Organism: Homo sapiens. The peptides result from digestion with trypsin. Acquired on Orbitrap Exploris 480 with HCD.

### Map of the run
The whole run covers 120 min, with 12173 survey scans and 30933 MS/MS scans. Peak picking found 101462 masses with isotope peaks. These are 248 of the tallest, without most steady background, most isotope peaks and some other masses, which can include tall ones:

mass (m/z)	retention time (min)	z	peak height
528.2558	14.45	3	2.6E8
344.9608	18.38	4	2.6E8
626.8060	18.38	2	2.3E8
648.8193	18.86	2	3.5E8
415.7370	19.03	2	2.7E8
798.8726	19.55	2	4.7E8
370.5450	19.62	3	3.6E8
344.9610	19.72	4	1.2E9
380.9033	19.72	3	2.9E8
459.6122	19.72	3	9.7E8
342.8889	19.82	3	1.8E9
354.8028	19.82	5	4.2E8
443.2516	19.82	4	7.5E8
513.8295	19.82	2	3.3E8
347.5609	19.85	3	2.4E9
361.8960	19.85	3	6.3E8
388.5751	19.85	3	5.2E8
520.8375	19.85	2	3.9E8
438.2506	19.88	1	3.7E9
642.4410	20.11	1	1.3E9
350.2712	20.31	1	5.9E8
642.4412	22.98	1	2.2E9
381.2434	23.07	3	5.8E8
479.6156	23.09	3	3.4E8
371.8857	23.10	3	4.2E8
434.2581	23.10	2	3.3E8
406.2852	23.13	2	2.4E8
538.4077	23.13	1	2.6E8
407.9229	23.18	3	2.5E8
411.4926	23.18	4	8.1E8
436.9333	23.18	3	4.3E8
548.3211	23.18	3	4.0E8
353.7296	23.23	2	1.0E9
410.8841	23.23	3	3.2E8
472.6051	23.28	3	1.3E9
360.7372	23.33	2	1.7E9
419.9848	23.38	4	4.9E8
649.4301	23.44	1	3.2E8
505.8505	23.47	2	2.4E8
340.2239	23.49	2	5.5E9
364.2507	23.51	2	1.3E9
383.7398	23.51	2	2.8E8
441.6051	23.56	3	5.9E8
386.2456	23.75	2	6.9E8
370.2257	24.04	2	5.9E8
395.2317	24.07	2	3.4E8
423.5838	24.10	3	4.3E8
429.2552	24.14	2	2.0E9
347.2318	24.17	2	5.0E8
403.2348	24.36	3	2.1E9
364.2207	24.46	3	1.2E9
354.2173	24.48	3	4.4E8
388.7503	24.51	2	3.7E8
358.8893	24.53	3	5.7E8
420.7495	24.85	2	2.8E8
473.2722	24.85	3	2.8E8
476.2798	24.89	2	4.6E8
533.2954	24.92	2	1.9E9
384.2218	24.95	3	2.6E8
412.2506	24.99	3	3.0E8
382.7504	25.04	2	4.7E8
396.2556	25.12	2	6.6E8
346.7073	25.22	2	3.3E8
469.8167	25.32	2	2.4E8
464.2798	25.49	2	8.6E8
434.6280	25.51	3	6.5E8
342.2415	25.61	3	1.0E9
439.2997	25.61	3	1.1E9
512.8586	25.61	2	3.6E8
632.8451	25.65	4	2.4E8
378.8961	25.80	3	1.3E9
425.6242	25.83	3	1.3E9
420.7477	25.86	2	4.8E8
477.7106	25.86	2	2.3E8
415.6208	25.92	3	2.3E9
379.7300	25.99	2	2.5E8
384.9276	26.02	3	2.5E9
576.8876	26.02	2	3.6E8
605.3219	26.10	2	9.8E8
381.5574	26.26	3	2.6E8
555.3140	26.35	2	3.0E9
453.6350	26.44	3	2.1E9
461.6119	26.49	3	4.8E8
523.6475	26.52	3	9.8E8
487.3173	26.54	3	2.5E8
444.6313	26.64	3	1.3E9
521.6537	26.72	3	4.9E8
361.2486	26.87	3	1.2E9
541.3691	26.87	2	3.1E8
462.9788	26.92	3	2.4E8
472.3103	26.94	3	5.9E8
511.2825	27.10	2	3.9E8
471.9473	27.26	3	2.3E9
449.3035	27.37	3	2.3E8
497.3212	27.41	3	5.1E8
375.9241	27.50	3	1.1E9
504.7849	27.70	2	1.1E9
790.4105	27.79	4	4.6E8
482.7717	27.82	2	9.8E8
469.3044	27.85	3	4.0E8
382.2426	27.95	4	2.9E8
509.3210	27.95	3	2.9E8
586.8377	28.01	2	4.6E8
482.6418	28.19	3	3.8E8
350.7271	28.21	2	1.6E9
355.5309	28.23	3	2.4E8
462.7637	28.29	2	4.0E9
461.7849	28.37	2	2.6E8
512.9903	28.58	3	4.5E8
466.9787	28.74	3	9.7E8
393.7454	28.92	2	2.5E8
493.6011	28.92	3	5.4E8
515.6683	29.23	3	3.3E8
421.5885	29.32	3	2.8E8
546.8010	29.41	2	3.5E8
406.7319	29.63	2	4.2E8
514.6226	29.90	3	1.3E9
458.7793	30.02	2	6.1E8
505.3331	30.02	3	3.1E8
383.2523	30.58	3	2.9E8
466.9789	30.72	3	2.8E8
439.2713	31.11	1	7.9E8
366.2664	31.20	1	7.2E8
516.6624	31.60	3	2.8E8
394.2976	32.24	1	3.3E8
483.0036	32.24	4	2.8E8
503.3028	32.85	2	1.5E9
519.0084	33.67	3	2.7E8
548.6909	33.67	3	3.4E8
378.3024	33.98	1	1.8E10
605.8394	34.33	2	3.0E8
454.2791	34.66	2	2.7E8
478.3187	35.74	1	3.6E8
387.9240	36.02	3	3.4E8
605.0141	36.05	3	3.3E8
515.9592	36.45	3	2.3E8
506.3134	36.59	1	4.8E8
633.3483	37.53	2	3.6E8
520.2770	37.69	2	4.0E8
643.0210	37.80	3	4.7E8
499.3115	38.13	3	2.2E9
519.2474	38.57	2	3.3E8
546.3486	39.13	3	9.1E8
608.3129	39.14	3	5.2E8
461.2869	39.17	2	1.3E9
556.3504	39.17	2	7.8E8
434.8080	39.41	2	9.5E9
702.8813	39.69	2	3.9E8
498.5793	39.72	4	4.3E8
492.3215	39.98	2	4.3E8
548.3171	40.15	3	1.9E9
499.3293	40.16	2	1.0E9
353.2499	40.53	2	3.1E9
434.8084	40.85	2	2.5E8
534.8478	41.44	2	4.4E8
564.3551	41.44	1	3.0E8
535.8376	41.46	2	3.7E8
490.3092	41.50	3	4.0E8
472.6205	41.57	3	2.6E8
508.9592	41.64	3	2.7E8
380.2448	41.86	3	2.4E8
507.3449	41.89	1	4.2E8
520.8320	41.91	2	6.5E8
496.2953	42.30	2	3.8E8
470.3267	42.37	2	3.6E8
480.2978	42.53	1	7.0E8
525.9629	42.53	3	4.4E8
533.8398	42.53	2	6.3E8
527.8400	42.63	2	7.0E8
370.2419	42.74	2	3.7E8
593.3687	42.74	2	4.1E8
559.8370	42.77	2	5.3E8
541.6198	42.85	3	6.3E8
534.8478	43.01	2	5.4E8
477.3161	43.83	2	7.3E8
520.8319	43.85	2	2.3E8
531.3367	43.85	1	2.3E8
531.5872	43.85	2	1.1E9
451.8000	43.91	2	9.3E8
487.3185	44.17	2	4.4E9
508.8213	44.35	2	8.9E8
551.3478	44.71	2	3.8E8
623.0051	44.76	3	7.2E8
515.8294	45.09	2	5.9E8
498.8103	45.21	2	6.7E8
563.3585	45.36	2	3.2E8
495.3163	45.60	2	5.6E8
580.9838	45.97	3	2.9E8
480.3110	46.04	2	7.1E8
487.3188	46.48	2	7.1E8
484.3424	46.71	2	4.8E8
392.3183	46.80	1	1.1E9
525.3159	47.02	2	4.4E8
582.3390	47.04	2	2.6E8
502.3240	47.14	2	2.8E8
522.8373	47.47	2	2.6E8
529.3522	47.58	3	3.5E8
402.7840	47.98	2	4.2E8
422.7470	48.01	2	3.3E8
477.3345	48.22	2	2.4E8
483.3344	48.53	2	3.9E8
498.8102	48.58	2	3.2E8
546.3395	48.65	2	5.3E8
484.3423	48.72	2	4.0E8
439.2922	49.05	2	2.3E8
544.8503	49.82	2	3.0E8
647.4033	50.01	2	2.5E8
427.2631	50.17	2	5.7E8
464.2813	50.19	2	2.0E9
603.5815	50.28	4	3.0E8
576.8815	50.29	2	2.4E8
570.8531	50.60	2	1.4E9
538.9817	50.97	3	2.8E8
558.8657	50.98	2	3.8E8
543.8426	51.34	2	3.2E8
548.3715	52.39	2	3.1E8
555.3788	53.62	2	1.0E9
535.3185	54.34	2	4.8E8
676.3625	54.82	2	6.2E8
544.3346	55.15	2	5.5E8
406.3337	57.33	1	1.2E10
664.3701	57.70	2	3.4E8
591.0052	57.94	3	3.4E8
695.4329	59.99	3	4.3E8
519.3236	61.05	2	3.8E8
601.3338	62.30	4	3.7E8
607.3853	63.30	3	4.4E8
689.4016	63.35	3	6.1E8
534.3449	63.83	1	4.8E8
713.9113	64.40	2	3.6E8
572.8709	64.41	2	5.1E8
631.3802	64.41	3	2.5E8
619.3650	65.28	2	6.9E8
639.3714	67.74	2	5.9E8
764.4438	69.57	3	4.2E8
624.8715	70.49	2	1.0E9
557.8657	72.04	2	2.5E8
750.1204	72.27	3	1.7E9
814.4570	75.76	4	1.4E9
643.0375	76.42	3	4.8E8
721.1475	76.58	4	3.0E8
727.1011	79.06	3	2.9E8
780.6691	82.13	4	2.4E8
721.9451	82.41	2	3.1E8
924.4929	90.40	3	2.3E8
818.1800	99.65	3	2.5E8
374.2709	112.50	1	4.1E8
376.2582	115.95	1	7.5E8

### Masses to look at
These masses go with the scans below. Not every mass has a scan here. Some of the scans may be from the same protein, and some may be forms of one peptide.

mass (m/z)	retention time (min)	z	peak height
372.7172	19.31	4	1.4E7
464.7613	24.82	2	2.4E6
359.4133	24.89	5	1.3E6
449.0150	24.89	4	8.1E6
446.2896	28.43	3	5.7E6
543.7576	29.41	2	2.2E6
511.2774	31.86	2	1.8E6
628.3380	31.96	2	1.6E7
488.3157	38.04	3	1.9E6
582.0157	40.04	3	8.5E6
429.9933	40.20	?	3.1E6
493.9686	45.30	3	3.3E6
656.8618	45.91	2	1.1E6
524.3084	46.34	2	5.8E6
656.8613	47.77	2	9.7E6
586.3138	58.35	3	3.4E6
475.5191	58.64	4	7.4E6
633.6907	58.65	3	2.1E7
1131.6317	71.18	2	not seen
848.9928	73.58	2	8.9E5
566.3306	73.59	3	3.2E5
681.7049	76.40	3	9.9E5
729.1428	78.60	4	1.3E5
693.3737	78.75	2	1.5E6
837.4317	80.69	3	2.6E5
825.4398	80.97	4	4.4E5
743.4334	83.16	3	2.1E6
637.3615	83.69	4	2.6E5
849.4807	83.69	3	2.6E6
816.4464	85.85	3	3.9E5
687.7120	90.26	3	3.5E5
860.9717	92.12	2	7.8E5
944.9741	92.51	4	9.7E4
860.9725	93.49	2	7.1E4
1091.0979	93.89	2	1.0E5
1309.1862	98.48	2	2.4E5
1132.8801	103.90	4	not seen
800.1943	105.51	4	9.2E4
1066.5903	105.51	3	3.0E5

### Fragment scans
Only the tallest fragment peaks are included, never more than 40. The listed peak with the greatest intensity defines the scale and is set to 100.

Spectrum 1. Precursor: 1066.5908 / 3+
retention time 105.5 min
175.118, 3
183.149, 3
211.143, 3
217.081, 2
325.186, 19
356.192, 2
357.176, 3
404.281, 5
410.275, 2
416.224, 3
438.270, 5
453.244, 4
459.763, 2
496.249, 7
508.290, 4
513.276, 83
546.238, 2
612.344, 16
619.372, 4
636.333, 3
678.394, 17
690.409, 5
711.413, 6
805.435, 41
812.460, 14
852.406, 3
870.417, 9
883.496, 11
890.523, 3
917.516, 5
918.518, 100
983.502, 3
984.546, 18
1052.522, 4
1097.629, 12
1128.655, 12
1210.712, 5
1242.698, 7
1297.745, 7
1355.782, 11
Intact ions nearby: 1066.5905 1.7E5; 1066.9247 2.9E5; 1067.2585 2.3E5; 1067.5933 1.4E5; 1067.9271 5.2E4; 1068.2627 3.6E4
Ion assignments:
175.118	y1 +R
416.224	y4 +PSG
513.276	y5 +P
612.344	y6 +V
711.413	y7 +V
812.460	y8 +T
883.496	y9 +A
984.546	y10 +T
1097.629	y11 +L
1210.712	y12 +L
1297.745	y13 +S
404.281	b1 +[+304.2071]-V
619.372	b4 +GSA
690.409	b5 +A
805.435	b6 +D
918.518	b7 +I
1128.655	b9 +PI
1242.698	b10 +N
1355.782	b11 +I
496.249	y5-NH3
890.523	a7
183.149	internal IP-CO
211.143	internal IP
217.081	internal SE
325.186	internal PIN
438.270	internal IPIN
Best hit: [+304.2071]-VGSAADIPINISETDLSLLTATVVPPSGR
Posterior probability: 0.99

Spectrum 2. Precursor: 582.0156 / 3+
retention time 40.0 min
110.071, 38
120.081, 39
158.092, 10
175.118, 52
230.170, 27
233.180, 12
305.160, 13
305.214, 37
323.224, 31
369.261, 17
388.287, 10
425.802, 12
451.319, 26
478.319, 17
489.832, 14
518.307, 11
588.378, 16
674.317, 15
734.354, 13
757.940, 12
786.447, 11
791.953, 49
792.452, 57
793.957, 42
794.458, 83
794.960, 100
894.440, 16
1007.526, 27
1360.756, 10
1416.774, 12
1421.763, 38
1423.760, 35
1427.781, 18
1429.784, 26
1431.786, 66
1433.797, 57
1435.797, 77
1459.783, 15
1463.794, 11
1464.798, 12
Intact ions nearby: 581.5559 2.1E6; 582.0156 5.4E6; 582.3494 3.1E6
Ion assignments:
175.118	y1 +R
894.440	y7
1007.526	y8 +I
369.261	b1(2+) +[+304.2071]-K[+304.2071]
425.802	b2(2+) +I
489.832	b3(2+) +Q
158.092	y1-NH3
120.081	imm. F
305.214	cleaved tag
Best hit: [+304.2071]-K[+304.2071]IQQNTFTR
Posterior probability: 0.99

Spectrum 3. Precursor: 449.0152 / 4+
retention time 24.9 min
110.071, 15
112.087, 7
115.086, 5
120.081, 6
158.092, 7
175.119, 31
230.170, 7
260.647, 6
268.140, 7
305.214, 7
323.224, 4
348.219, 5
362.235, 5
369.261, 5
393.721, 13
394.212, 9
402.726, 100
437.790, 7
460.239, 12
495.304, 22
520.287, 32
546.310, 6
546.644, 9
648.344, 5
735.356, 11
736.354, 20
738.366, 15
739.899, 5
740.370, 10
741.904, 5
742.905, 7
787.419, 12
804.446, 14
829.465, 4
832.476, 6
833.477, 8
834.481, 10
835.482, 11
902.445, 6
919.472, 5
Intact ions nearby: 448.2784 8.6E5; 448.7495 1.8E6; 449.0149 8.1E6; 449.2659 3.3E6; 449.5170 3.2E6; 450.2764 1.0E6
Ion assignments:
175.119	y1 +R
520.287	y4 +PTF
260.647	y4(2+)
804.446	y6 +QR
402.726	y6(2+)
919.472	y7 +N[+0.9840]
460.239	y7(2+)
369.261	b1(2+) +[+304.2071]-K[+304.2071]
437.790	b2(2+) +H
495.304	b3(2+) +N[+0.9840]
158.092	y1-NH3
787.419	y6-NH3
393.721	y6-H2O(2+)
394.212	y6-NH3(2+)
902.445	y7-NH3
110.071	imm. H
112.087	imm. R-NH3
120.081	imm. F
305.214	cleaved tag
Best hit: [+304.2071]-K[+304.2071]HN[+0.9840]QRPTFR
Posterior probability: 0.99

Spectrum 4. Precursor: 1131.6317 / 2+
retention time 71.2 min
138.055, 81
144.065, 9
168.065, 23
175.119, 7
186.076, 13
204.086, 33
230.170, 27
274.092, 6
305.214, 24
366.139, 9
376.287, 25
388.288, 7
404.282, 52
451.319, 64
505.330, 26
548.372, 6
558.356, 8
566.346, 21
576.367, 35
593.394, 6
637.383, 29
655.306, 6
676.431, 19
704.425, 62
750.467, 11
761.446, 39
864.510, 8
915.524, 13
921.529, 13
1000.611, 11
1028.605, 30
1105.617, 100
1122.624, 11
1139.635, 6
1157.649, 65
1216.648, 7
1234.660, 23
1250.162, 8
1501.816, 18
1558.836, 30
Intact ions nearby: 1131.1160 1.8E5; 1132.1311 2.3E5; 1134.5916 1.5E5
Ion assignments:
451.319	y1 +K[+304.2071]
566.346	y2 +N[+0.9840]
637.383	y3 +A
750.467	y4 +I
864.510	y5 +N
921.529	y6 +G
1105.617	y8 +PS
1234.660	y9 +E
1501.816	y12 +PGL
1558.836	y13 +G
404.282	b1 +[+304.2071]-V
505.330	b2 +T
576.367	b3 +A
704.425	b4 +Q
761.446	b5 +G
915.524	b7 +PG
1028.605	b8 +L
1157.649	b9 +E
1216.648	y9-H2O
558.356	b3-H2O
1139.635	b9-H2O
376.287	a1
548.372	a3
676.431	a4
1000.611	a8
1122.624	p-H2O(2+)
305.214	cleaved tag
Best hit: [+304.2071]-VTAQGPGLEPSGNIAN[+0.9840]K[+304.2071]
Posterior probability: 0.99

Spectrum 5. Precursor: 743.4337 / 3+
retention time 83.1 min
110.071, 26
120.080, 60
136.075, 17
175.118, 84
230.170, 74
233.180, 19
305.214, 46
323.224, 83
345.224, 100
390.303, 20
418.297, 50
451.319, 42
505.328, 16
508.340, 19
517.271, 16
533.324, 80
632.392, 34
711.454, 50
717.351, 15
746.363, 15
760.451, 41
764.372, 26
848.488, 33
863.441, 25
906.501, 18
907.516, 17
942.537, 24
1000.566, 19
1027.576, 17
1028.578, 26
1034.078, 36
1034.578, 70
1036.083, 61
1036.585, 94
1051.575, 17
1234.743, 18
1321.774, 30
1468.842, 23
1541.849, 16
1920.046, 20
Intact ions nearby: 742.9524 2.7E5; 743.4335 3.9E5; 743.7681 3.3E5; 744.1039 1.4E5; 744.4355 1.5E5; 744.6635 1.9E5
Ion assignments: no assignments
Best hit: no reliable match

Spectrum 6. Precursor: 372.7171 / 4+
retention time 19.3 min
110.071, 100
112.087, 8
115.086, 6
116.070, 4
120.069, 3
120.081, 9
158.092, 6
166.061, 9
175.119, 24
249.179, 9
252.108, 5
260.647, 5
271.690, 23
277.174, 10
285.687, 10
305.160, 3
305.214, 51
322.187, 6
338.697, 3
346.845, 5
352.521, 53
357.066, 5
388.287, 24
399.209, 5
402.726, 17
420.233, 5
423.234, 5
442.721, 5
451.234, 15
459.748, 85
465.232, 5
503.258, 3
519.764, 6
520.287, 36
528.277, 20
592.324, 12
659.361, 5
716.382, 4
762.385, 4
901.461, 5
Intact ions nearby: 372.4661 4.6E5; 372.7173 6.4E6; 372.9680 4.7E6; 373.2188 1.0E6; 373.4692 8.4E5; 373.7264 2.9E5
Compared with scan 3, this peptide measures about 305.19 Da lighter. The peaks in common include that scan's y1, y4, y4(2+) and y6(2+).
Ion assignments:
175.119	y1 +R
322.187	y2 +F
423.234	y3 +T
520.287	y4 +P
260.647	y4(2+)
338.697	y5(2+) +R
402.726	y6(2+) +Q
459.748	y7(2+) +N
528.277	y8(2+) +H
352.521	y8(3+)
285.687	b2(2+) +K[+304.2071]H
158.092	y1-NH3
305.160	y2-NH3
503.258	y4-NH3
659.361	y5-NH3
901.461	y7-NH3
451.234	y7-NH3(2+)
519.764	y8-NH3(2+)
277.174	b2-NH3(2+)
252.108	internal HN
399.209	internal NQR
110.071	imm. H
112.087	imm. R-NH3
120.081	imm. F
305.214	cleaved tag
Best hit: K[+304.2071]HNQRPTFR
Posterior probability: 0.55
Other candidates: [+304.2071]-KHNQRPTFR 0.40

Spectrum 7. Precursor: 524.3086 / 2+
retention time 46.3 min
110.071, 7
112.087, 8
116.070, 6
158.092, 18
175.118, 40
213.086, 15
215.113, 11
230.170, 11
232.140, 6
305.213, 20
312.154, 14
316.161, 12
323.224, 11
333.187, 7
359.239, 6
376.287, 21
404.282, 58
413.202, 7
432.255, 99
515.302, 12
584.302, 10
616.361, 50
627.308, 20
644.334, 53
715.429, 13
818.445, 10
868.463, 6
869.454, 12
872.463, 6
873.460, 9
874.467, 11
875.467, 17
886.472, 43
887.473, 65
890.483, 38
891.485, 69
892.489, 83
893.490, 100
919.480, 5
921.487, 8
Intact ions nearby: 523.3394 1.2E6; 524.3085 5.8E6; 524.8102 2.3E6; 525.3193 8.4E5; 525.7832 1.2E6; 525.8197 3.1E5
Ion assignments:
175.118	y1 +R
232.140	y2 +G
333.187	y3 +T
432.255	y4 +V
644.334	y6 +PD
404.282	b1 +[+304.2071]-V
616.361	b3 +PD
715.429	b4 +V
158.092	y1-NH3
215.113	y2-NH3
316.161	y3-NH3
627.308	y6-NH3
376.287	a1
515.302	p-H2O(2+)
213.086	internal PD
312.154	internal PDV
413.202	internal PDVT
112.087	imm. R-NH3
305.213	cleaved tag
Best hit: [+304.2071]-VPDVTGR
Posterior probability: 0.99

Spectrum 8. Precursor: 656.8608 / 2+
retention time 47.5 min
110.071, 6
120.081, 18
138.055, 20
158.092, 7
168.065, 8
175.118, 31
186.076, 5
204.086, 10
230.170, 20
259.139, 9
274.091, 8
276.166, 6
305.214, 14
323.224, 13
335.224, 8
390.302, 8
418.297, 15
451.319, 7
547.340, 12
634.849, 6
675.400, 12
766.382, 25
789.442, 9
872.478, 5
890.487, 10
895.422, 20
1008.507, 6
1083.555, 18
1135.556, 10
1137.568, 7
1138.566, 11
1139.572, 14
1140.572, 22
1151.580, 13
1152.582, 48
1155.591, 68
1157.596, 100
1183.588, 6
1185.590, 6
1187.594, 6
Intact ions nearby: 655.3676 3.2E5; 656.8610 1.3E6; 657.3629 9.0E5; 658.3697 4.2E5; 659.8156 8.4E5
Ion assignments:
175.118	y1 +R
276.166	y2 +T
766.382	y6
895.422	y7 +Q[+0.9840]
418.297	b1 +[+304.2071]-I
547.340	b2 +Q[+0.9840]
675.400	b3 +Q
789.442	b4 +N
890.487	b5 +T
158.092	y1-NH3
259.139	y2-NH3
872.478	b5-H2O
390.302	a1
120.081	imm. F
305.214	cleaved tag
Best hit: [+304.2071]-IQ[+0.9840]QNTFTR
Posterior probability: 0.99

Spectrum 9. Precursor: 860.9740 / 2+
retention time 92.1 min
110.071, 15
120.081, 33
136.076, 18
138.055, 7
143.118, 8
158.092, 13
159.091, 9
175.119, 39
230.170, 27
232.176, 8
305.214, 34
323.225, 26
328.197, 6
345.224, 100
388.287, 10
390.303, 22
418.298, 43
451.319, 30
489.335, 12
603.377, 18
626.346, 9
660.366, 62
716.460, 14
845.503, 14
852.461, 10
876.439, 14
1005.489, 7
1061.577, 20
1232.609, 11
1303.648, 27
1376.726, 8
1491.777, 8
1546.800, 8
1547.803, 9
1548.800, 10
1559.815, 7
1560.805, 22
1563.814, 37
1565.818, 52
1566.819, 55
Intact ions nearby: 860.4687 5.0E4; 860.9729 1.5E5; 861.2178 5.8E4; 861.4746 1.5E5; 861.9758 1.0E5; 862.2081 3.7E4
Ion assignments:
175.119	y1 +R
345.224	y3 +GL
660.366	y6 +LSD
876.439	y8 +TD
1005.489	y9 +Q[+0.9840]
1232.609	y11 +NL
1303.648	y12 +A
418.298	b1 +[+304.2071]-I
489.335	b2 +A
603.377	b3 +N
716.460	b4 +L
845.503	b5 +Q[+0.9840]
1061.577	b7 +TD
1376.726	b10 +LSD
158.092	y1-NH3
328.197	y3-NH3
390.303	a1
852.461	p-NH3(2+)
305.214	cleaved tag
Best hit: [+304.2071]-IANLQ[+0.9840]TDLSDGLR
Posterior probability: 0.99

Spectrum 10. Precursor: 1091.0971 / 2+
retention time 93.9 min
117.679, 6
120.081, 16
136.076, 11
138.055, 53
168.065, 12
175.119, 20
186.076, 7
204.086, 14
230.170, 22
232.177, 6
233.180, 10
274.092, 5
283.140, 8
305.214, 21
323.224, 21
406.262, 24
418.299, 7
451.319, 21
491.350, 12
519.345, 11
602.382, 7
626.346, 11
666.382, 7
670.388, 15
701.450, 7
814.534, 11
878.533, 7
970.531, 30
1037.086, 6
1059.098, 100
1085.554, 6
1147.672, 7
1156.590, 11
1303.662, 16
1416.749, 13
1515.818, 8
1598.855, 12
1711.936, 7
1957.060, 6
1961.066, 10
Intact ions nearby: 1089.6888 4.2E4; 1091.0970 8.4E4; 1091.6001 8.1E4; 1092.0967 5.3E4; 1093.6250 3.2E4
Ion assignments:
175.119	y1 +R
670.388	y6
970.531	y9 +QAT
1085.554	y10 +D
1156.590	y11 +A
1303.662	y12 +F
1416.749	y13 +L
1515.818	y14 +V
406.262	b1 +[+304.2071]-T
519.345	b2 +I
666.382	b3 +M[+15.9949]
878.533	b5 +VL
1598.855	y15-CH4SO
1711.936	y16-CH4SO
602.382	b3-CH4SO
701.450	b4-CH4SO
814.534	b5-CH4SO
1147.672	b8-CH4SO
491.350	a2
1059.098	p-CH4SO(2+)
120.081	imm. F
305.214	cleaved tag
Best hit: [+304.2071]-TIM[+15.9949]VLFADQATPTSPIR
Posterior probability: 0.99

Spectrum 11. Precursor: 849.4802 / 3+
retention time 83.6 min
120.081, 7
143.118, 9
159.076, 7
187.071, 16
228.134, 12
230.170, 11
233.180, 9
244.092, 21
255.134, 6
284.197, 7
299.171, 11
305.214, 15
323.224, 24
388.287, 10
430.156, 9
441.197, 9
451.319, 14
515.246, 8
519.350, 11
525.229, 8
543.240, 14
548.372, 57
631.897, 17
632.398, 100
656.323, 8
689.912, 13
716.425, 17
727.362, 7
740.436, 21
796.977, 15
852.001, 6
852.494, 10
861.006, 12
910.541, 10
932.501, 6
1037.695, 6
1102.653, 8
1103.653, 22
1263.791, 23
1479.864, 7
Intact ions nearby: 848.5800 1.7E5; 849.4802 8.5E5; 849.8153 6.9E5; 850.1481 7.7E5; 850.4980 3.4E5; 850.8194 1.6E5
Ion assignments:
451.319	y1 +K[+304.2071]
548.372	y2 +P
1037.695	y4 +GK[+304.2071]
519.350	y4(2+)
1263.791	y6 +PE
632.398	y6(2+)
689.912	y7(2+) +D
1479.864	y8 +T
740.436	y8(2+)
796.977	y9(2+) +I
861.006	y10(2+) +Q
910.541	y11(2+) +V
187.071	b2 +DA
244.092	b3 +G
430.156	b5 +EG
543.240	b6 +L
656.323	b7 +L
727.362	b8 +A
852.001	y10-H2O(2+)
852.494	y10-NH3(2+)
525.229	b6-H2O
159.076	a2
515.246	a6
228.134	internal VQ
284.197	internal GLL
299.171	internal AVQ
716.425	internal PEGK[+304.2071]
305.214	cleaved tag
Best hit: DAGEGLLAVQITDPEGK[+304.2071]PK[+304.2071]
Posterior probability: 0.99

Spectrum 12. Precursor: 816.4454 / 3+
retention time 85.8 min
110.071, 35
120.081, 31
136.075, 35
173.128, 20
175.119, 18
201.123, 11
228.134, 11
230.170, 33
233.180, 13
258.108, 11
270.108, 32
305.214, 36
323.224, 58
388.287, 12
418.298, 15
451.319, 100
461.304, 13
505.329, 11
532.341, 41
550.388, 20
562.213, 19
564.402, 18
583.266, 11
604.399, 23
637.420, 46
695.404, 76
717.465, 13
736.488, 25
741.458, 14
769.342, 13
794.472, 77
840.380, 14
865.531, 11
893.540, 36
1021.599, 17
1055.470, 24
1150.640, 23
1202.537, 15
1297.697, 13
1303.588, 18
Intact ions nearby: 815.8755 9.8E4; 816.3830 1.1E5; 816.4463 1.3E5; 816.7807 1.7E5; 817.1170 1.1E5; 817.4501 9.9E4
Ion assignments:
451.319	y1 +K[+304.2071]
550.388	y2 +V
637.420	y3 +S
736.488	y4 +V
865.531	y5 +E
1297.697	y9
461.304	b2 +[+304.2071]-GV
532.341	b3 +A
695.404	b4 +Y
794.472	b5 +V
893.540	b6 +V
1021.599	b7 +Q
1150.640	b8 +E
228.134	internal VQ
258.108	internal QE
270.108	internal PGD
562.213	internal PGDYE
136.075	imm. Y
305.214	cleaved tag
Best hit: [+304.2071]-GVAYVVQEPGDYEVSVK[+304.2071]
Posterior probability: 0.99

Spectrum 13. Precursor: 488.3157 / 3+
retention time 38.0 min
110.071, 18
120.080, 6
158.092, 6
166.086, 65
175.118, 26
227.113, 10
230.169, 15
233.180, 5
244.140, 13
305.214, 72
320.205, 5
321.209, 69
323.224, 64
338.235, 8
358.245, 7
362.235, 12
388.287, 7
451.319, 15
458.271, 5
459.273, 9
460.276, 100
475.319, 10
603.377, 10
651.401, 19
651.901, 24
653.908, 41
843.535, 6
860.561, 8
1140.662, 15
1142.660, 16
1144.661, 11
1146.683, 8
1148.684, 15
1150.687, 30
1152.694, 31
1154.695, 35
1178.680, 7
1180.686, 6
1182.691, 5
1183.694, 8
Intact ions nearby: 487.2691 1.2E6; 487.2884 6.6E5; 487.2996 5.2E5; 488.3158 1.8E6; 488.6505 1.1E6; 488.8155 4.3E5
Ion assignments:
175.118	y1 +R
860.561	y5
362.235	b1 +[+304.2071]-G
475.319	b2 +L
603.377	b3 +Q
158.092	y1-NH3
843.535	y5-NH3
305.214	cleaved tag
Best hit: [+304.2071]-GLQPK[+304.2071]GVR
Posterior probability: 0.90

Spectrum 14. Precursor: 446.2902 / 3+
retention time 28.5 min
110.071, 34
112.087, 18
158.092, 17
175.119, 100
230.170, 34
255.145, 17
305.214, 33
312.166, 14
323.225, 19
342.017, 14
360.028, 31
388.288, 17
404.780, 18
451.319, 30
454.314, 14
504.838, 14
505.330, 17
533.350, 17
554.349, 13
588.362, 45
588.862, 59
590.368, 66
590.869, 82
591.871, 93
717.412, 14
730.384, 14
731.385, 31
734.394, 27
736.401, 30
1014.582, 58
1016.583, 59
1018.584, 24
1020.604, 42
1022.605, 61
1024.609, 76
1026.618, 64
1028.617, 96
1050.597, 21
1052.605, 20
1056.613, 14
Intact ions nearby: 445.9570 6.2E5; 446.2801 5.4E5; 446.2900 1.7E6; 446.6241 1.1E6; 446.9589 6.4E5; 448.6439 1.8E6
Ion assignments:
175.119	y1 +R
404.780	b2(2+) +[+304.2071]-AK[+304.2071]
454.314	b3(2+) +V
504.838	b4(2+) +T
533.350	b5(2+) +G
158.092	y1-NH3
255.145	y2-NH3
312.166	y3-NH3
112.087	imm. R-NH3
305.214	cleaved tag
Best hit: [+304.2071]-AK[+304.2071]VTGPR
Posterior probability: 0.90

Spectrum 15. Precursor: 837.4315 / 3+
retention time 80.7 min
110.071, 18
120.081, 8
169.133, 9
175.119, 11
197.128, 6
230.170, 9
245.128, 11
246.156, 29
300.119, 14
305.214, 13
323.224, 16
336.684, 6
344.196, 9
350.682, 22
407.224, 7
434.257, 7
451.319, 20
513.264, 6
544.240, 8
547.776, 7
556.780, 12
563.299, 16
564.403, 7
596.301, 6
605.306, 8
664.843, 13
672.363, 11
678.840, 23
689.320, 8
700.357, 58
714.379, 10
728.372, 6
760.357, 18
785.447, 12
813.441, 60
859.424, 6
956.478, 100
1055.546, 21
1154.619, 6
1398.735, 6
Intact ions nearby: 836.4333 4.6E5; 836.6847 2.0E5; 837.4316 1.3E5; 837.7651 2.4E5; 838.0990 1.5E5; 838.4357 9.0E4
Ion assignments:
175.119	y1 +R
246.156	y2 +A
689.320	y7
760.357	y8 +A
859.424	y9 +V
956.478	y10 +P
1055.546	y11 +V
1154.619	y12 +V
1398.735	y14 +PF
434.257	b1 +[+304.2071]-E
563.299	b2 +E
700.357	b3 +H
350.682	b3(2+)
813.441	b4 +I
407.224	b4(2+)
513.264	b6(2+) +PD
556.780	b7(2+) +S
605.306	b8(2+) +P
678.840	b9(2+) +F
728.372	b10(2+) +V
547.776	b7-H2O(2+)
596.301	b8-H2O(2+)
672.363	a3
785.447	a4
169.133	internal VP-CO
197.128	internal VP
245.128	internal PF
300.119	internal PDS
344.196	internal PFV
544.240	internal PDSPF
110.071	imm. H
120.081	imm. F
305.214	cleaved tag
Best hit: [+304.2071]-EEHIPDSPFVVPVASPSGDAR
Posterior probability: 0.99

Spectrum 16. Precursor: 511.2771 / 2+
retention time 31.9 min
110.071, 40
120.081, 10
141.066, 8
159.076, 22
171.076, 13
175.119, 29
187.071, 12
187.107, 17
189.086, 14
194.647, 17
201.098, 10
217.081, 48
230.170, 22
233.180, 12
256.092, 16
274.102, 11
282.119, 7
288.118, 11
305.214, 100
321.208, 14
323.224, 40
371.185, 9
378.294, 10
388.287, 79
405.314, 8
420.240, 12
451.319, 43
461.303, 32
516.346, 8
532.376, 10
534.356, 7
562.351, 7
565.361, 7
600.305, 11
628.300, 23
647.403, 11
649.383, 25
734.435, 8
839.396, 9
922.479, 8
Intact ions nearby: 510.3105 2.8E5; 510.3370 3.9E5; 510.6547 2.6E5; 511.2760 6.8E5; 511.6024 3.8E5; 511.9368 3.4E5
Ion assignments: no assignments
Best hit: no confident match

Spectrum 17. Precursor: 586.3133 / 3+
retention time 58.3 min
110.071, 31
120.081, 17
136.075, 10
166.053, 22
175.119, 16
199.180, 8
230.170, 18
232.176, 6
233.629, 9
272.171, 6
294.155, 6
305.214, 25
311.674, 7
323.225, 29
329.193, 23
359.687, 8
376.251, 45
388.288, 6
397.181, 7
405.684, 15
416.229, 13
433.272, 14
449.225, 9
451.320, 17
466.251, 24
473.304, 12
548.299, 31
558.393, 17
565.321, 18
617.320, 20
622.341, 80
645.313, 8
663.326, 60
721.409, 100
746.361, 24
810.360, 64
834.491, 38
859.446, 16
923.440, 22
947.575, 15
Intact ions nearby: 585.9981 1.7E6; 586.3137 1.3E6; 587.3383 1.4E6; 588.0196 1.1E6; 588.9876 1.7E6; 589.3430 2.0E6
Ion assignments:
175.119	y1 +R
272.171	y2 +P
329.193	y3 +G
466.251	y4 +H
233.629	y4(2+)
565.321	y5 +V
622.341	y6 +G
311.674	y6(2+)
721.409	y7 +V
834.491	y8 +L
947.575	y9 +L
376.251	b1 +[+304.2071]-A
433.272	b2 +G
548.299	b3 +N[+0.9840]
663.326	b4 +N[+0.9840]
810.360	b5 +M[+15.9949]
923.440	b6 +L
449.225	y4-NH3
645.313	b4-H2O
746.361	b5-CH4SO
859.446	b6-CH4SO
294.155	internal GVH
110.071	imm. H
305.214	cleaved tag
Best hit: [+304.2071]-AGN[+0.9840]N[+0.9840]M[+15.9949]LLVGVHGPR
Posterior probability: 0.99

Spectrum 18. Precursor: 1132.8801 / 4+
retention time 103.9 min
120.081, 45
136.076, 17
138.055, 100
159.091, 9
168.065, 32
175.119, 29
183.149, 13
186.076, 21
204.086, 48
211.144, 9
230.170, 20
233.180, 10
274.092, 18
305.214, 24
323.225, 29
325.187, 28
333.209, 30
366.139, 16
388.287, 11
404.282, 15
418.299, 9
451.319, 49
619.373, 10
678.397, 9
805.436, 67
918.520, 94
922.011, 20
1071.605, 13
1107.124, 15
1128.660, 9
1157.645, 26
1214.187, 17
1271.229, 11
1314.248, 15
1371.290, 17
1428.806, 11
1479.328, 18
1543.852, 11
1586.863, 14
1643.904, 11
Ion assignments:
175.119	y1 +R
922.011	y13(2+)
1071.605	y16(2+) +TVV
1107.124	y17(2+) +A
1157.645	y18(2+) +T
1214.187	y19(2+) +L
1314.248	y21(2+) +SL
1586.863	y26(2+)
404.282	b1 +[+304.2071]-V
619.373	b4 +GSA
805.436	b6 +AD
918.520	b7 +I
1128.660	b9 +PI
325.187	internal PIN
305.214	cleaved tag
Best hit: [+304.2071]-VGSAADIPINISETDLSLLTATVVPPSGREEPC[+57.0215]LLK[+304.2071]R picked at isotope +1
Posterior probability: 0.90

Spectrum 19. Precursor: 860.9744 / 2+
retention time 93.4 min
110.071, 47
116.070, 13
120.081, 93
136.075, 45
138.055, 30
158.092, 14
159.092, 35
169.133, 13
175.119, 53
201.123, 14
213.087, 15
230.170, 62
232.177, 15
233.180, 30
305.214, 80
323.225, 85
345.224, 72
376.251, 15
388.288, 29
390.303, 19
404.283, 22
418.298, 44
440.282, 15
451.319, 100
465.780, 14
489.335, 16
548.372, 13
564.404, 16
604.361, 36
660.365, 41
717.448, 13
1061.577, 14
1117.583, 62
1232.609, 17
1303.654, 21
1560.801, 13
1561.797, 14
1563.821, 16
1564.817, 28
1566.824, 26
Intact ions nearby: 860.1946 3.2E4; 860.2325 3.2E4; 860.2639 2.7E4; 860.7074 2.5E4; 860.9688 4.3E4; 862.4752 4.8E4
The same precursor as scan 9. A modification may sit on another residue here, which would move the fragments between the two sites. Shared peaks include scan 9's b1, b2, b7, y1, y3, y6, y11 and y12.
Ion assignments:
175.119	y1 +R
345.224	y3 +GL
660.365	y6 +LSD
1117.583	y10
1232.609	y11 +N[+0.9840]
1303.654	y12 +A
418.298	b1 +[+304.2071]-I
489.335	b2 +A
604.361	b3 +N[+0.9840]
717.448	b4 +L
1061.577	b7 +QTD
158.092	y1-NH3
390.303	a1
305.214	cleaved tag
Best hit: [+304.2071]-IAN[+0.9840]LQTDLSDGLR
Posterior probability: 0.99

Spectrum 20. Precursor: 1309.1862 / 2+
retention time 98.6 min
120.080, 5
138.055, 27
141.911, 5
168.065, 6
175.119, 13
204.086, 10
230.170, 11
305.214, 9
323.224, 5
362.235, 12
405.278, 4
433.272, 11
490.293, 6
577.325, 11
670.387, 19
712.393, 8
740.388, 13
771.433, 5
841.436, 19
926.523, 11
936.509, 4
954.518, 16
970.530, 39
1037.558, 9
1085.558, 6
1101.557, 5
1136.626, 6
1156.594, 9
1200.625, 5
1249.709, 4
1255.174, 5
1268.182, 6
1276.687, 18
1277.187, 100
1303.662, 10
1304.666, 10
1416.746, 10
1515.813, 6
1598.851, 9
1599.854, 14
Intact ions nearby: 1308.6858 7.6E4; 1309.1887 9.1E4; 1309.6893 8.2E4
Ion assignments:
175.119	y1 +R
670.387	y6
771.433	y7 +T
970.530	y9 +QA
1085.558	y10 +D
1156.594	y11 +A
1303.662	y12 +F
1416.746	y13 +L
1515.813	y14 +V
362.235	b1 +[+304.2071]-G
433.272	b2 +A
490.293	b3 +G
577.325	b4 +S
740.388	b5 +Y
841.436	b6 +T
954.518	b7 +I
1101.557	b8 +M[+15.9949]
1200.625	b9 +V
1598.851	y15-CH4SO
936.509	b7-H2O
1037.558	b8-CH4SO
1136.626	b9-CH4SO
1249.709	b10-CH4SO
405.278	a2
712.393	a5
926.523	a7
1276.687	p-CH4SO(2+)
120.080	imm. F
305.214	cleaved tag
1277.187	p-CH4SO(2+)+i
1304.666	y12+i
1599.854	y15-CH4SO+i
Best hit: [+304.2071]-GAGSYTIM[+15.9949]VLFADQATPTSPIR picked at isotope +1
Posterior probability: 0.99

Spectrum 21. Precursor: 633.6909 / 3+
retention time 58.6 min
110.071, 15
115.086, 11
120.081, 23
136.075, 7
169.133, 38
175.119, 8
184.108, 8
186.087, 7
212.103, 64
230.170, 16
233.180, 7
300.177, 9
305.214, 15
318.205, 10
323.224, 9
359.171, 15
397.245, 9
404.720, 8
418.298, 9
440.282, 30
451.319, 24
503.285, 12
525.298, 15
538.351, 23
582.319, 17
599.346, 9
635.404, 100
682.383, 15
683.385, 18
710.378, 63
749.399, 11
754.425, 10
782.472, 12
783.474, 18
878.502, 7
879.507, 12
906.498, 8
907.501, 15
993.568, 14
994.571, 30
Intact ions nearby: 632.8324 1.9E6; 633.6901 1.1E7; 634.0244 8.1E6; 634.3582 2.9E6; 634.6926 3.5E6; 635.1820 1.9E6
Ion assignments:
451.319	y1 +K[+304.2071]
538.351	y2 +S
635.404	y3 +P
318.205	y3(2+)
782.472	y4 +F
993.568	y6 +PN
525.298	b2 +[+304.2071]-YG
582.319	b3 +G
710.378	b4 +Q
906.498	b6 +PV
878.502	y5-H2O
440.282	a1
682.383	a4
184.108	internal PN-CO
186.087	internal GQ
212.103	internal PN
359.171	internal PNF
120.081	imm. F
136.075	imm. Y
305.214	cleaved tag
Best hit: [+304.2071]-YGGQPVPNFPSK[+304.2071]
Posterior probability: 0.99

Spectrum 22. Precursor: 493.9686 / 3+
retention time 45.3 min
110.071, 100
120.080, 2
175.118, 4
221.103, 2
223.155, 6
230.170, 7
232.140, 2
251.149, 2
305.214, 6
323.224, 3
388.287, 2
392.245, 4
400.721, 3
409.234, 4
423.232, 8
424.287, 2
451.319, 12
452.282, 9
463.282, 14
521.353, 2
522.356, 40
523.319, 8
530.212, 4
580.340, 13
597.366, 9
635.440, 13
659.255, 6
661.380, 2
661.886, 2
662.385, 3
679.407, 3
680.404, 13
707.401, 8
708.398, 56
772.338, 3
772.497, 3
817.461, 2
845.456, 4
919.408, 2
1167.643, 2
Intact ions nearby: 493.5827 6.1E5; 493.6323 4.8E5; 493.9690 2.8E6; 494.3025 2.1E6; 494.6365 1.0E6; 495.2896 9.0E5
Ion assignments:
451.319	y1 +K[+304.2071]
522.356	y2 +A
635.440	y3 +I
772.497	y4 +H
452.282	b1 +[+304.2071]-F
523.319	b2 +A
580.340	b3 +G
708.398	b4 +Q
845.456	b5 +H
423.232	b5(2+)
424.287	a1
680.404	a4
817.461	a5
223.155	internal HI-CO
251.149	internal HI
110.071	imm. H
120.080	imm. F
305.214	cleaved tag
Best hit: [+304.2071]-FAGQHIAK[+304.2071]
Posterior probability: 0.99

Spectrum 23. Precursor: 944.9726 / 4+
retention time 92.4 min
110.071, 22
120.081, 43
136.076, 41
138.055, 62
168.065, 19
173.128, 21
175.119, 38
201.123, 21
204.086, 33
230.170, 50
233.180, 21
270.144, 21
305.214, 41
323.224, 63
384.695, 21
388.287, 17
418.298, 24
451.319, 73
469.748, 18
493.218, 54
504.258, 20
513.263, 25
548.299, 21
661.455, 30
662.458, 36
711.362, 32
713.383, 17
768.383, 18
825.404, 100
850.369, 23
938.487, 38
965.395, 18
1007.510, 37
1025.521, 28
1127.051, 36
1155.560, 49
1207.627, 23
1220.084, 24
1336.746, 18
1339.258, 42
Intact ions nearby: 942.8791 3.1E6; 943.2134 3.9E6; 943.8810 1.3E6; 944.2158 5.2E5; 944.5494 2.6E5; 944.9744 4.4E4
Ion assignments:
175.119	y1 +R
493.218	y4 +GTC[+57.0215]
850.369	y7 +LED
965.395	y8 +D
1127.051	y17(2+)
1155.560	y18(2+) +G
1220.084	y19(2+) +E
548.299	b3 +[+304.2071]-DAG
711.362	b4 +Y
768.383	b5 +G
825.404	b6 +G
938.487	b7 +L
1025.521	b8 +S
1007.510	b8-H2O
1207.627	b10-H2O
173.128	internal LS-CO
201.123	internal LS
136.076	imm. Y
305.214	cleaved tag
Best hit: [+304.2071]-DAGYGGLSLSIEGPSK[+304.2071]VDINTEDLEDGTC[+57.0215]R
Posterior probability: 0.90

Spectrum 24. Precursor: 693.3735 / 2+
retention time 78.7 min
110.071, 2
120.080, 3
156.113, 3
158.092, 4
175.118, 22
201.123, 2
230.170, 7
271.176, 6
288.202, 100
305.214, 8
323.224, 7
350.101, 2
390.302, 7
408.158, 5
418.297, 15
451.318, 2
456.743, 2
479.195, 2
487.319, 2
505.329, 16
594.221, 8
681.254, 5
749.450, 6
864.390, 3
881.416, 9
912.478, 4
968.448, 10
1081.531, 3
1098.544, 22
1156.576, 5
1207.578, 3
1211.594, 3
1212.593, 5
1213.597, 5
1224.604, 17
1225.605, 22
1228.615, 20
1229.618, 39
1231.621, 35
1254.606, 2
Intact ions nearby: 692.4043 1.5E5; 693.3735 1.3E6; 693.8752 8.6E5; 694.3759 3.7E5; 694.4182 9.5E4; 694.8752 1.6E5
Ion assignments:
175.118	y1 +R
288.202	y2 +I
881.416	y7
968.448	y8 +S
418.297	b1 +[+304.2071]-L
505.329	b2 +S
749.450	b4 +PF
912.478	b5 +M[+31.9898]
1098.544	b7 +AD
158.092	y1-NH3
271.176	y2-NH3
864.390	y7-NH3
487.319	b2-H2O
390.302	a1
350.101	internal M[+31.9898]AD
408.158	internal PFM[+31.9898]
479.195	internal PFM[+31.9898]A
594.221	internal PFM[+31.9898]AD
120.080	imm. F
305.214	cleaved tag
Best hit: [+304.2071]-LSPFM[+31.9898]ADIR
Posterior probability: 0.90

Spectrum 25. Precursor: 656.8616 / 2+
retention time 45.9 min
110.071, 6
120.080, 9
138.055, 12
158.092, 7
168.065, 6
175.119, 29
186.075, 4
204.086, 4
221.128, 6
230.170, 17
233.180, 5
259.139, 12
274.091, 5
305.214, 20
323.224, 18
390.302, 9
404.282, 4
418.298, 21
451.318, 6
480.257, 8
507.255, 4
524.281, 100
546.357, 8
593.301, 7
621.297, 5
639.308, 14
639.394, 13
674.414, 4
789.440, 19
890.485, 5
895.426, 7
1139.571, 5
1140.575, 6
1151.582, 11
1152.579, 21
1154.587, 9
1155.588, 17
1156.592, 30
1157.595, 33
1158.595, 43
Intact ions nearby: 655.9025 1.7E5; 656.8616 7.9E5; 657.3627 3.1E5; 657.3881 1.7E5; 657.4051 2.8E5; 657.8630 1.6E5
The same precursor as scan 8, but 2 min earlier. A modification may sit on another residue here, which would move the fragments between the two sites. Recurring here: that scan's b1, b4, b5, y1 and y7.
Ion assignments:
175.119	y1 +R
524.281	y4 +TFT
639.308	y5 +N[+0.9840]
895.426	y7 +QQ
418.298	b1 +[+304.2071]-I
546.357	b2 +Q
674.414	b3 +Q
789.440	b4 +N[+0.9840]
890.485	b5 +T
158.092	y1-NH3
259.139	y2-NH3
507.255	y4-NH3
621.297	y5-H2O
390.302	a1
120.080	imm. F
305.214	cleaved tag
Best hit: [+304.2071]-IQQN[+0.9840]TFTR
Posterior probability: 0.99

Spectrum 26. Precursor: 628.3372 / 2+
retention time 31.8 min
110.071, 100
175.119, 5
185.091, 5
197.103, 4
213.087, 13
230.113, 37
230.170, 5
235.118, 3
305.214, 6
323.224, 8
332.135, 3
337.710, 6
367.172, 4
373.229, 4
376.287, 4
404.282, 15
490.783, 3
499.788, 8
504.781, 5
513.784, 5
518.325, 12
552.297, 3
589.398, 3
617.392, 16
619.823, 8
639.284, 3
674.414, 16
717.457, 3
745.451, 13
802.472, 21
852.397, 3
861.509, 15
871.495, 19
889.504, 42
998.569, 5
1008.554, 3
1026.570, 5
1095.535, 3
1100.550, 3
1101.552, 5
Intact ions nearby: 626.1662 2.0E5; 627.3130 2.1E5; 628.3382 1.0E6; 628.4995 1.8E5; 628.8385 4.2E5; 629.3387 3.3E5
Ion assignments:
230.113	y2 +PN
367.172	y3 +H
639.284	y7
852.397	y9 +NV
404.282	b1 +[+304.2071]-V
518.325	b2 +N
617.392	b3 +V
674.414	b4 +G
745.451	b5 +A
802.472	b6 +G
889.504	b7 +S
1026.570	b8 +H
513.784	b8(2+)
213.087	y2-NH3
871.495	b7-H2O
1008.554	b8-H2O
504.781	b8-H2O(2+)
376.287	a1
589.398	a3
717.457	a5
861.509	a7
998.569	a8
619.823	p-NH3(2+)
235.118	internal HP
110.071	imm. H
305.214	cleaved tag
Best hit: [+304.2071]-VNVGAGSHPN
Posterior probability: 0.99

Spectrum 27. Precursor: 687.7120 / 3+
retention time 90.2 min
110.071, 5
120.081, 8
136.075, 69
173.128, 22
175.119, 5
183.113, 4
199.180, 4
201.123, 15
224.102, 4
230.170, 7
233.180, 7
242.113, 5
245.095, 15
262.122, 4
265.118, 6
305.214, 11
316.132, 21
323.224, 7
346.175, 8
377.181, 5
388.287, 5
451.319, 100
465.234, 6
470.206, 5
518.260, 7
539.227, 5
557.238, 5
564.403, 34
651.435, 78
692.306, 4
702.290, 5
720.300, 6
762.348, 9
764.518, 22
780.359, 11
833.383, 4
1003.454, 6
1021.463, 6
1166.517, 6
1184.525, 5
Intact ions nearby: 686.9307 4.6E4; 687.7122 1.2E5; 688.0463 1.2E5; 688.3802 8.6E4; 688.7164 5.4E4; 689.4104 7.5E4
Ion assignments:
451.319	y1 +K[+304.2071]
564.403	y2 +I
651.435	y3 +S
764.518	y4 +I
201.123	b2 +VT
465.234	b4 +YT
780.359	b7 +PM[+15.9949]A
1021.463	b10 +PGS
1184.525	b11 +Y
183.113	b2-H2O
346.175	b3-H2O
762.348	b7-H2O
1003.454	b10-H2O
1166.517	b11-H2O
173.128	a2
224.102	internal PGS-H2O
242.113	internal PGS
245.095	internal PM[+15.9949]
265.118	internal TY
316.132	internal PM[+15.9949]A
470.206	internal PM[+15.9949]APG
518.260	internal PGSYL
557.238	internal PM[+15.9949]APGS
136.075	imm. Y
305.214	cleaved tag
Best hit: VTYTPM[+15.9949]APGSYLISIK[+304.2071]
Posterior probability: 0.65
Other candidates: VTYTP[+15.9949]MAPGSYLISIK[+304.2071] 0.30

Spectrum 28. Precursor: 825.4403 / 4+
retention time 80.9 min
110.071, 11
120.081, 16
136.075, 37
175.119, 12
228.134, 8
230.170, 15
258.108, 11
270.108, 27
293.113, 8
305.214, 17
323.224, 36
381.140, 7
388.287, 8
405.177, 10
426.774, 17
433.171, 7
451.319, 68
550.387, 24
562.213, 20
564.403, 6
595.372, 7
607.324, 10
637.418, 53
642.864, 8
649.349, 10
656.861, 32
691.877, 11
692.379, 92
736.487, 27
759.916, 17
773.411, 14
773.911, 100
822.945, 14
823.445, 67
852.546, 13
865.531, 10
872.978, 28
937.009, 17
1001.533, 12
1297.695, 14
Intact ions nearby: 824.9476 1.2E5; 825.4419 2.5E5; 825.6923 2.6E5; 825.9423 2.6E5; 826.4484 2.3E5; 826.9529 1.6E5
Relative to scan 12, this peptide measures about 851.42 Da heavier. Shared peaks include scan 12's y1, y2, y3, y4, y5 and y9.
Ion assignments:
451.319	y1 +K[+304.2071]
550.387	y2 +V
637.418	y3 +S
736.487	y4 +V
865.531	y5 +E
1297.695	y9
649.349	y9(2+)
852.546	b2 +[+304.2071]-K[+304.2071]D
426.774	b2(2+)
607.324	b6(2+)
656.861	b7(2+) +V
692.379	b8(2+) +A
773.911	b9(2+) +Y
823.445	b10(2+) +V
872.978	b11(2+) +V
937.009	b12(2+) +Q
1001.533	b13(2+) +E
228.134	internal VQ
258.108	internal QE
270.108	internal PGD
293.113	internal YE
433.171	internal PGDY
562.213	internal PGDYE
136.075	imm. Y
305.214	cleaved tag
Best hit: [+304.2071]-K[+304.2071]DGSC[+57.0215]GVAYVVQEPGDYEVSVK[+304.2071]
Posterior probability: 0.99

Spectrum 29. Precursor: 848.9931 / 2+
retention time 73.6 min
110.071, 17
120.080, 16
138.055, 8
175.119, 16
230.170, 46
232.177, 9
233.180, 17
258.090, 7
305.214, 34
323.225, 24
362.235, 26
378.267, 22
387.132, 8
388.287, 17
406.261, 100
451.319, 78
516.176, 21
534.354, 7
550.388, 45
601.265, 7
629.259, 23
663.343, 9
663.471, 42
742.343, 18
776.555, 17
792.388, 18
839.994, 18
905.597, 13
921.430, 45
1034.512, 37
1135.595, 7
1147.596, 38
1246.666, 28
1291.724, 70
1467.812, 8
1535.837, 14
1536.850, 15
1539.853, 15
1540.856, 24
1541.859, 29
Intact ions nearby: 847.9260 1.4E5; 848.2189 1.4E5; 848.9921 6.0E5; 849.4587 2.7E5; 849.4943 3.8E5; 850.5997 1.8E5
Ion assignments:
451.319	y1 +K[+304.2071]
550.388	y2 +V
663.471	y3 +L
776.555	y4 +I
905.597	y5 +E
1291.724	y8 +PC[+57.0215]E
406.261	b1 +[+304.2071]-T
663.343	b3 +PC[+57.0215]
792.388	b4 +E
921.430	b5 +E
1034.512	b6 +I
1147.596	b7 +L
1246.666	b8 +V
378.267	a1
839.994	p-H2O(2+)
258.090	internal PC[+57.0215]
387.132	internal PC[+57.0215]E
516.176	internal PC[+57.0215]EE
629.259	internal PC[+57.0215]EEI
742.343	internal PC[+57.0215]EEIL
305.214	cleaved tag
Best hit: [+304.2071]-TPC[+57.0215]EEILVK[+304.2071]
Posterior probability: 0.99

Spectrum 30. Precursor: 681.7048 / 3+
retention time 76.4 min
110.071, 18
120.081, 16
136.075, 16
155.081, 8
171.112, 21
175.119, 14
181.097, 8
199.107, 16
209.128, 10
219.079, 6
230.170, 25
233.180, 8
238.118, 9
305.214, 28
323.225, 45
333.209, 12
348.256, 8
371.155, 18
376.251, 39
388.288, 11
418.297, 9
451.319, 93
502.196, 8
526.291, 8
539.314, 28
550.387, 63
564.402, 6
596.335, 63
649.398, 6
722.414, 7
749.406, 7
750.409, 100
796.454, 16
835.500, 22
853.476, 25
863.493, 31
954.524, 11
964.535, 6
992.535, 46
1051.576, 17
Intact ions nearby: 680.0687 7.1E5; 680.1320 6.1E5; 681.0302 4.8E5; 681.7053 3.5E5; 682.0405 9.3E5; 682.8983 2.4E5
Ion assignments:
451.319	y1 +K[+304.2071]
550.387	y2 +V
796.454	y4 +N[+0.9840]M
853.476	y5 +G
954.524	y6 +T
1051.576	y7 +P
526.291	y7(2+)
376.251	b1 +[+304.2071]-A
539.314	b2 +Y
596.335	b3 +G
750.409	b5 +PG
863.493	b6 +I
992.535	b7 +E
348.256	a1
722.414	a5
835.500	a6
964.535	a7
155.081	internal GP
171.112	internal GI
181.097	internal PT-H2O
199.107	internal PT
371.155	internal PTGN[+0.9840]
502.196	internal PTGN[+0.9840]M
136.075	imm. Y
305.214	cleaved tag
Best hit: [+304.2071]-AYGPGIEPTGN[+0.9840]MVK[+304.2071]
Posterior probability: 0.95

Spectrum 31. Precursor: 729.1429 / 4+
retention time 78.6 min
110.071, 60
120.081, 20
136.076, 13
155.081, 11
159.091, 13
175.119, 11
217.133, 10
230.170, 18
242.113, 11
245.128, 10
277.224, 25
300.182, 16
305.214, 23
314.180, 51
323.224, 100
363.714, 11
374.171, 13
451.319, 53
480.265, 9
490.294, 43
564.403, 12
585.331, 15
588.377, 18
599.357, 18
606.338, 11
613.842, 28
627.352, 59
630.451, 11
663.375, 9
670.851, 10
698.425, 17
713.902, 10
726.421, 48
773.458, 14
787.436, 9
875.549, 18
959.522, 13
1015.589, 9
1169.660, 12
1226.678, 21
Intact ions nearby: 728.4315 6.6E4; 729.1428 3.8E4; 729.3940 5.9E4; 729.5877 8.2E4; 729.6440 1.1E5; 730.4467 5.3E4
Ion assignments:
451.319	y1 +K[+304.2071]
588.377	y2 +H
773.458	y5 +GGA
959.522	y7 +GE
480.265	y7(2+)
1169.660	y9 +PL
585.331	y9(2+)
1226.678	y10 +G
613.842	y10(2+)
663.375	y11(2+) +V
713.902	y12(2+) +T
787.436	y13(2+) +F
490.294	b2 +[+304.2071]-GQ
627.352	b3 +H
314.180	b3(2+)
726.421	b4 +V
363.714	b4(2+)
670.851	b10(2+)
698.425	y4-H2O
599.357	a3
155.081	internal PG
217.133	internal PF-CO
242.113	internal PGS
245.128	internal PF
374.171	internal PFQ[+0.9840]
110.071	imm. H
120.081	imm. F
305.214	cleaved tag
Best hit: [+304.2071]-GQHVPGSPFQ[+0.9840]FTVGPLGEGGAHK[+304.2071]
Posterior probability: 0.85
Other candidates: [+304.2071]-GQHVPGSPFQFTVGPLGEGGAHK[+304.2071] picked at isotope +1 0.10

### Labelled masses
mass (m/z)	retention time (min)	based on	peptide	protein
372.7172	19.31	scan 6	K[+304.2071]HNQRPTFR (site uncertain)	FLNA
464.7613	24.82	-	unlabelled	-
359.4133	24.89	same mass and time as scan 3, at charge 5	[+304.2071]-K[+304.2071]HN[+0.9840]QRPTFR	FLNA
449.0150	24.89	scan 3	[+304.2071]-K[+304.2071]HN[+0.9840]QRPTFR	FLNA
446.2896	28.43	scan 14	[+304.2071]-AK[+304.2071]VTGPR	FLNA (or a close relative)
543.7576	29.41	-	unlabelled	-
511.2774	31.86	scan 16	unlabelled	-
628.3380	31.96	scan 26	[+304.2071]-VNVGAGSHPN	FLNA
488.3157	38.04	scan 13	[+304.2071]-GLQPK[+304.2071]GVR	FLNA (or a close relative)
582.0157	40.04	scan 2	[+304.2071]-K[+304.2071]IQQNTFTR	FLNA (or a close relative)
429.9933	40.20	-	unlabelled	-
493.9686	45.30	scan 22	[+304.2071]-FAGQHIAK[+304.2071]	FLNA
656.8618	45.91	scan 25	[+304.2071]-IQQN[+0.9840]TFTR	FLNA (or a close relative)
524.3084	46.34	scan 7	[+304.2071]-VPDVTGR	FLNA
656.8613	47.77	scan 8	[+304.2071]-IQ[+0.9840]QNTFTR	FLNA (or a close relative)
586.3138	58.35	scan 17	[+304.2071]-AGN[+0.9840]N[+0.9840]M[+15.9949]LLVGVHGPR	FLNA
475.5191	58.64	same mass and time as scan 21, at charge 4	[+304.2071]-YGGQPVPNFPSK[+304.2071]	FLNA
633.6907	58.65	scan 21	[+304.2071]-YGGQPVPNFPSK[+304.2071]	FLNA
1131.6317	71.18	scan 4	[+304.2071]-VTAQGPGLEPSGNIAN[+0.9840]K[+304.2071]	FLNA
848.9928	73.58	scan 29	[+304.2071]-TPC[+57.0215]EEILVK[+304.2071]	FLNA
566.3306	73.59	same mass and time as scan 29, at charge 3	[+304.2071]-TPC[+57.0215]EEILVK[+304.2071]	FLNA
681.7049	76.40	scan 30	[+304.2071]-AYGPGIEPTGN[+0.9840]MVK[+304.2071]	FLNA
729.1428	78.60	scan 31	[+304.2071]-GQHVPGSPFQ[+0.9840]FTVGPLGEGGAHK[+304.2071]	FLNA (or a close relative)
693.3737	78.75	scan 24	[+304.2071]-LSPFM[+31.9898]ADIR	FLNA
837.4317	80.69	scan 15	[+304.2071]-EEHIPDSPFVVPVASPSGDAR	FLNA
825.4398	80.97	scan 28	[+304.2071]-K[+304.2071]DGSC[+57.0215]GVAYVVQEPGDYEVSVK[+304.2071]	FLNA
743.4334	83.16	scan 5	unlabelled	-
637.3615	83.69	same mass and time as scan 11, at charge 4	DAGEGLLAVQITDPEGK[+304.2071]PK[+304.2071]	FLNA
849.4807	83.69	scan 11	DAGEGLLAVQITDPEGK[+304.2071]PK[+304.2071]	FLNA
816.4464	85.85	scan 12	[+304.2071]-GVAYVVQEPGDYEVSVK[+304.2071]	FLNA
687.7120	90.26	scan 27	VTYTPM[+15.9949]APGSYLISIK[+304.2071] (site uncertain)	FLNA
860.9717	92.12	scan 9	[+304.2071]-IANLQ[+0.9840]TDLSDGLR	FLNA
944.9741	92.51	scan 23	[+304.2071]-DAGYGGLSLSIEGPSK[+304.2071]VDINTEDLEDGTC[+57.0215]R	FLNA
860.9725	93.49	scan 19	[+304.2071]-IAN[+0.9840]LQTDLSDGLR	FLNA
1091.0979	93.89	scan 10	[+304.2071]-TIM[+15.9949]VLFADQATPTSPIR	FLNA
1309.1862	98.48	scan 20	[+304.2071]-GAGSYTIM[+15.9949]VLFADQATPTSPIR picked at isotope +1	FLNA
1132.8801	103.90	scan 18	[+304.2071]-VGSAADIPINISETDLSLLTATVVPPSGREEPC[+57.0215]LLK[+304.2071]R picked at isotope +1	FLNA
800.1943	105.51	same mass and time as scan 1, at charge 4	[+304.2071]-VGSAADIPINISETDLSLLTATVVPPSGR	FLNA
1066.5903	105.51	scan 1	[+304.2071]-VGSAADIPINISETDLSLLTATVVPPSGR	FLNA

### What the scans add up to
- Scans 1, 2, 3, 4, 6, 7, 8, 9, 10, 11, 12, 13, 14, 15, 17, 18, 19, 20, 21, 22, 23, 24, 25, 26, 27, 28, 29, 30 and 31: 26 peptides of Filamin-A (FLNA, P21333). These scans cover residues 43-51, 64-76, 92-100, 286-299, 360-367, 384-400, 489-496, 656-664, 761-770, 842-863, 1235-1246, 1574-1592, 1609-1615, 1965-2001, 2074-2103, 2218-2240, 2289-2310, 2313-2333, 2485-2500, 2514-2520 and 2585-2607 of its 2647 residues. 5 of the peptides could also come from a close relative.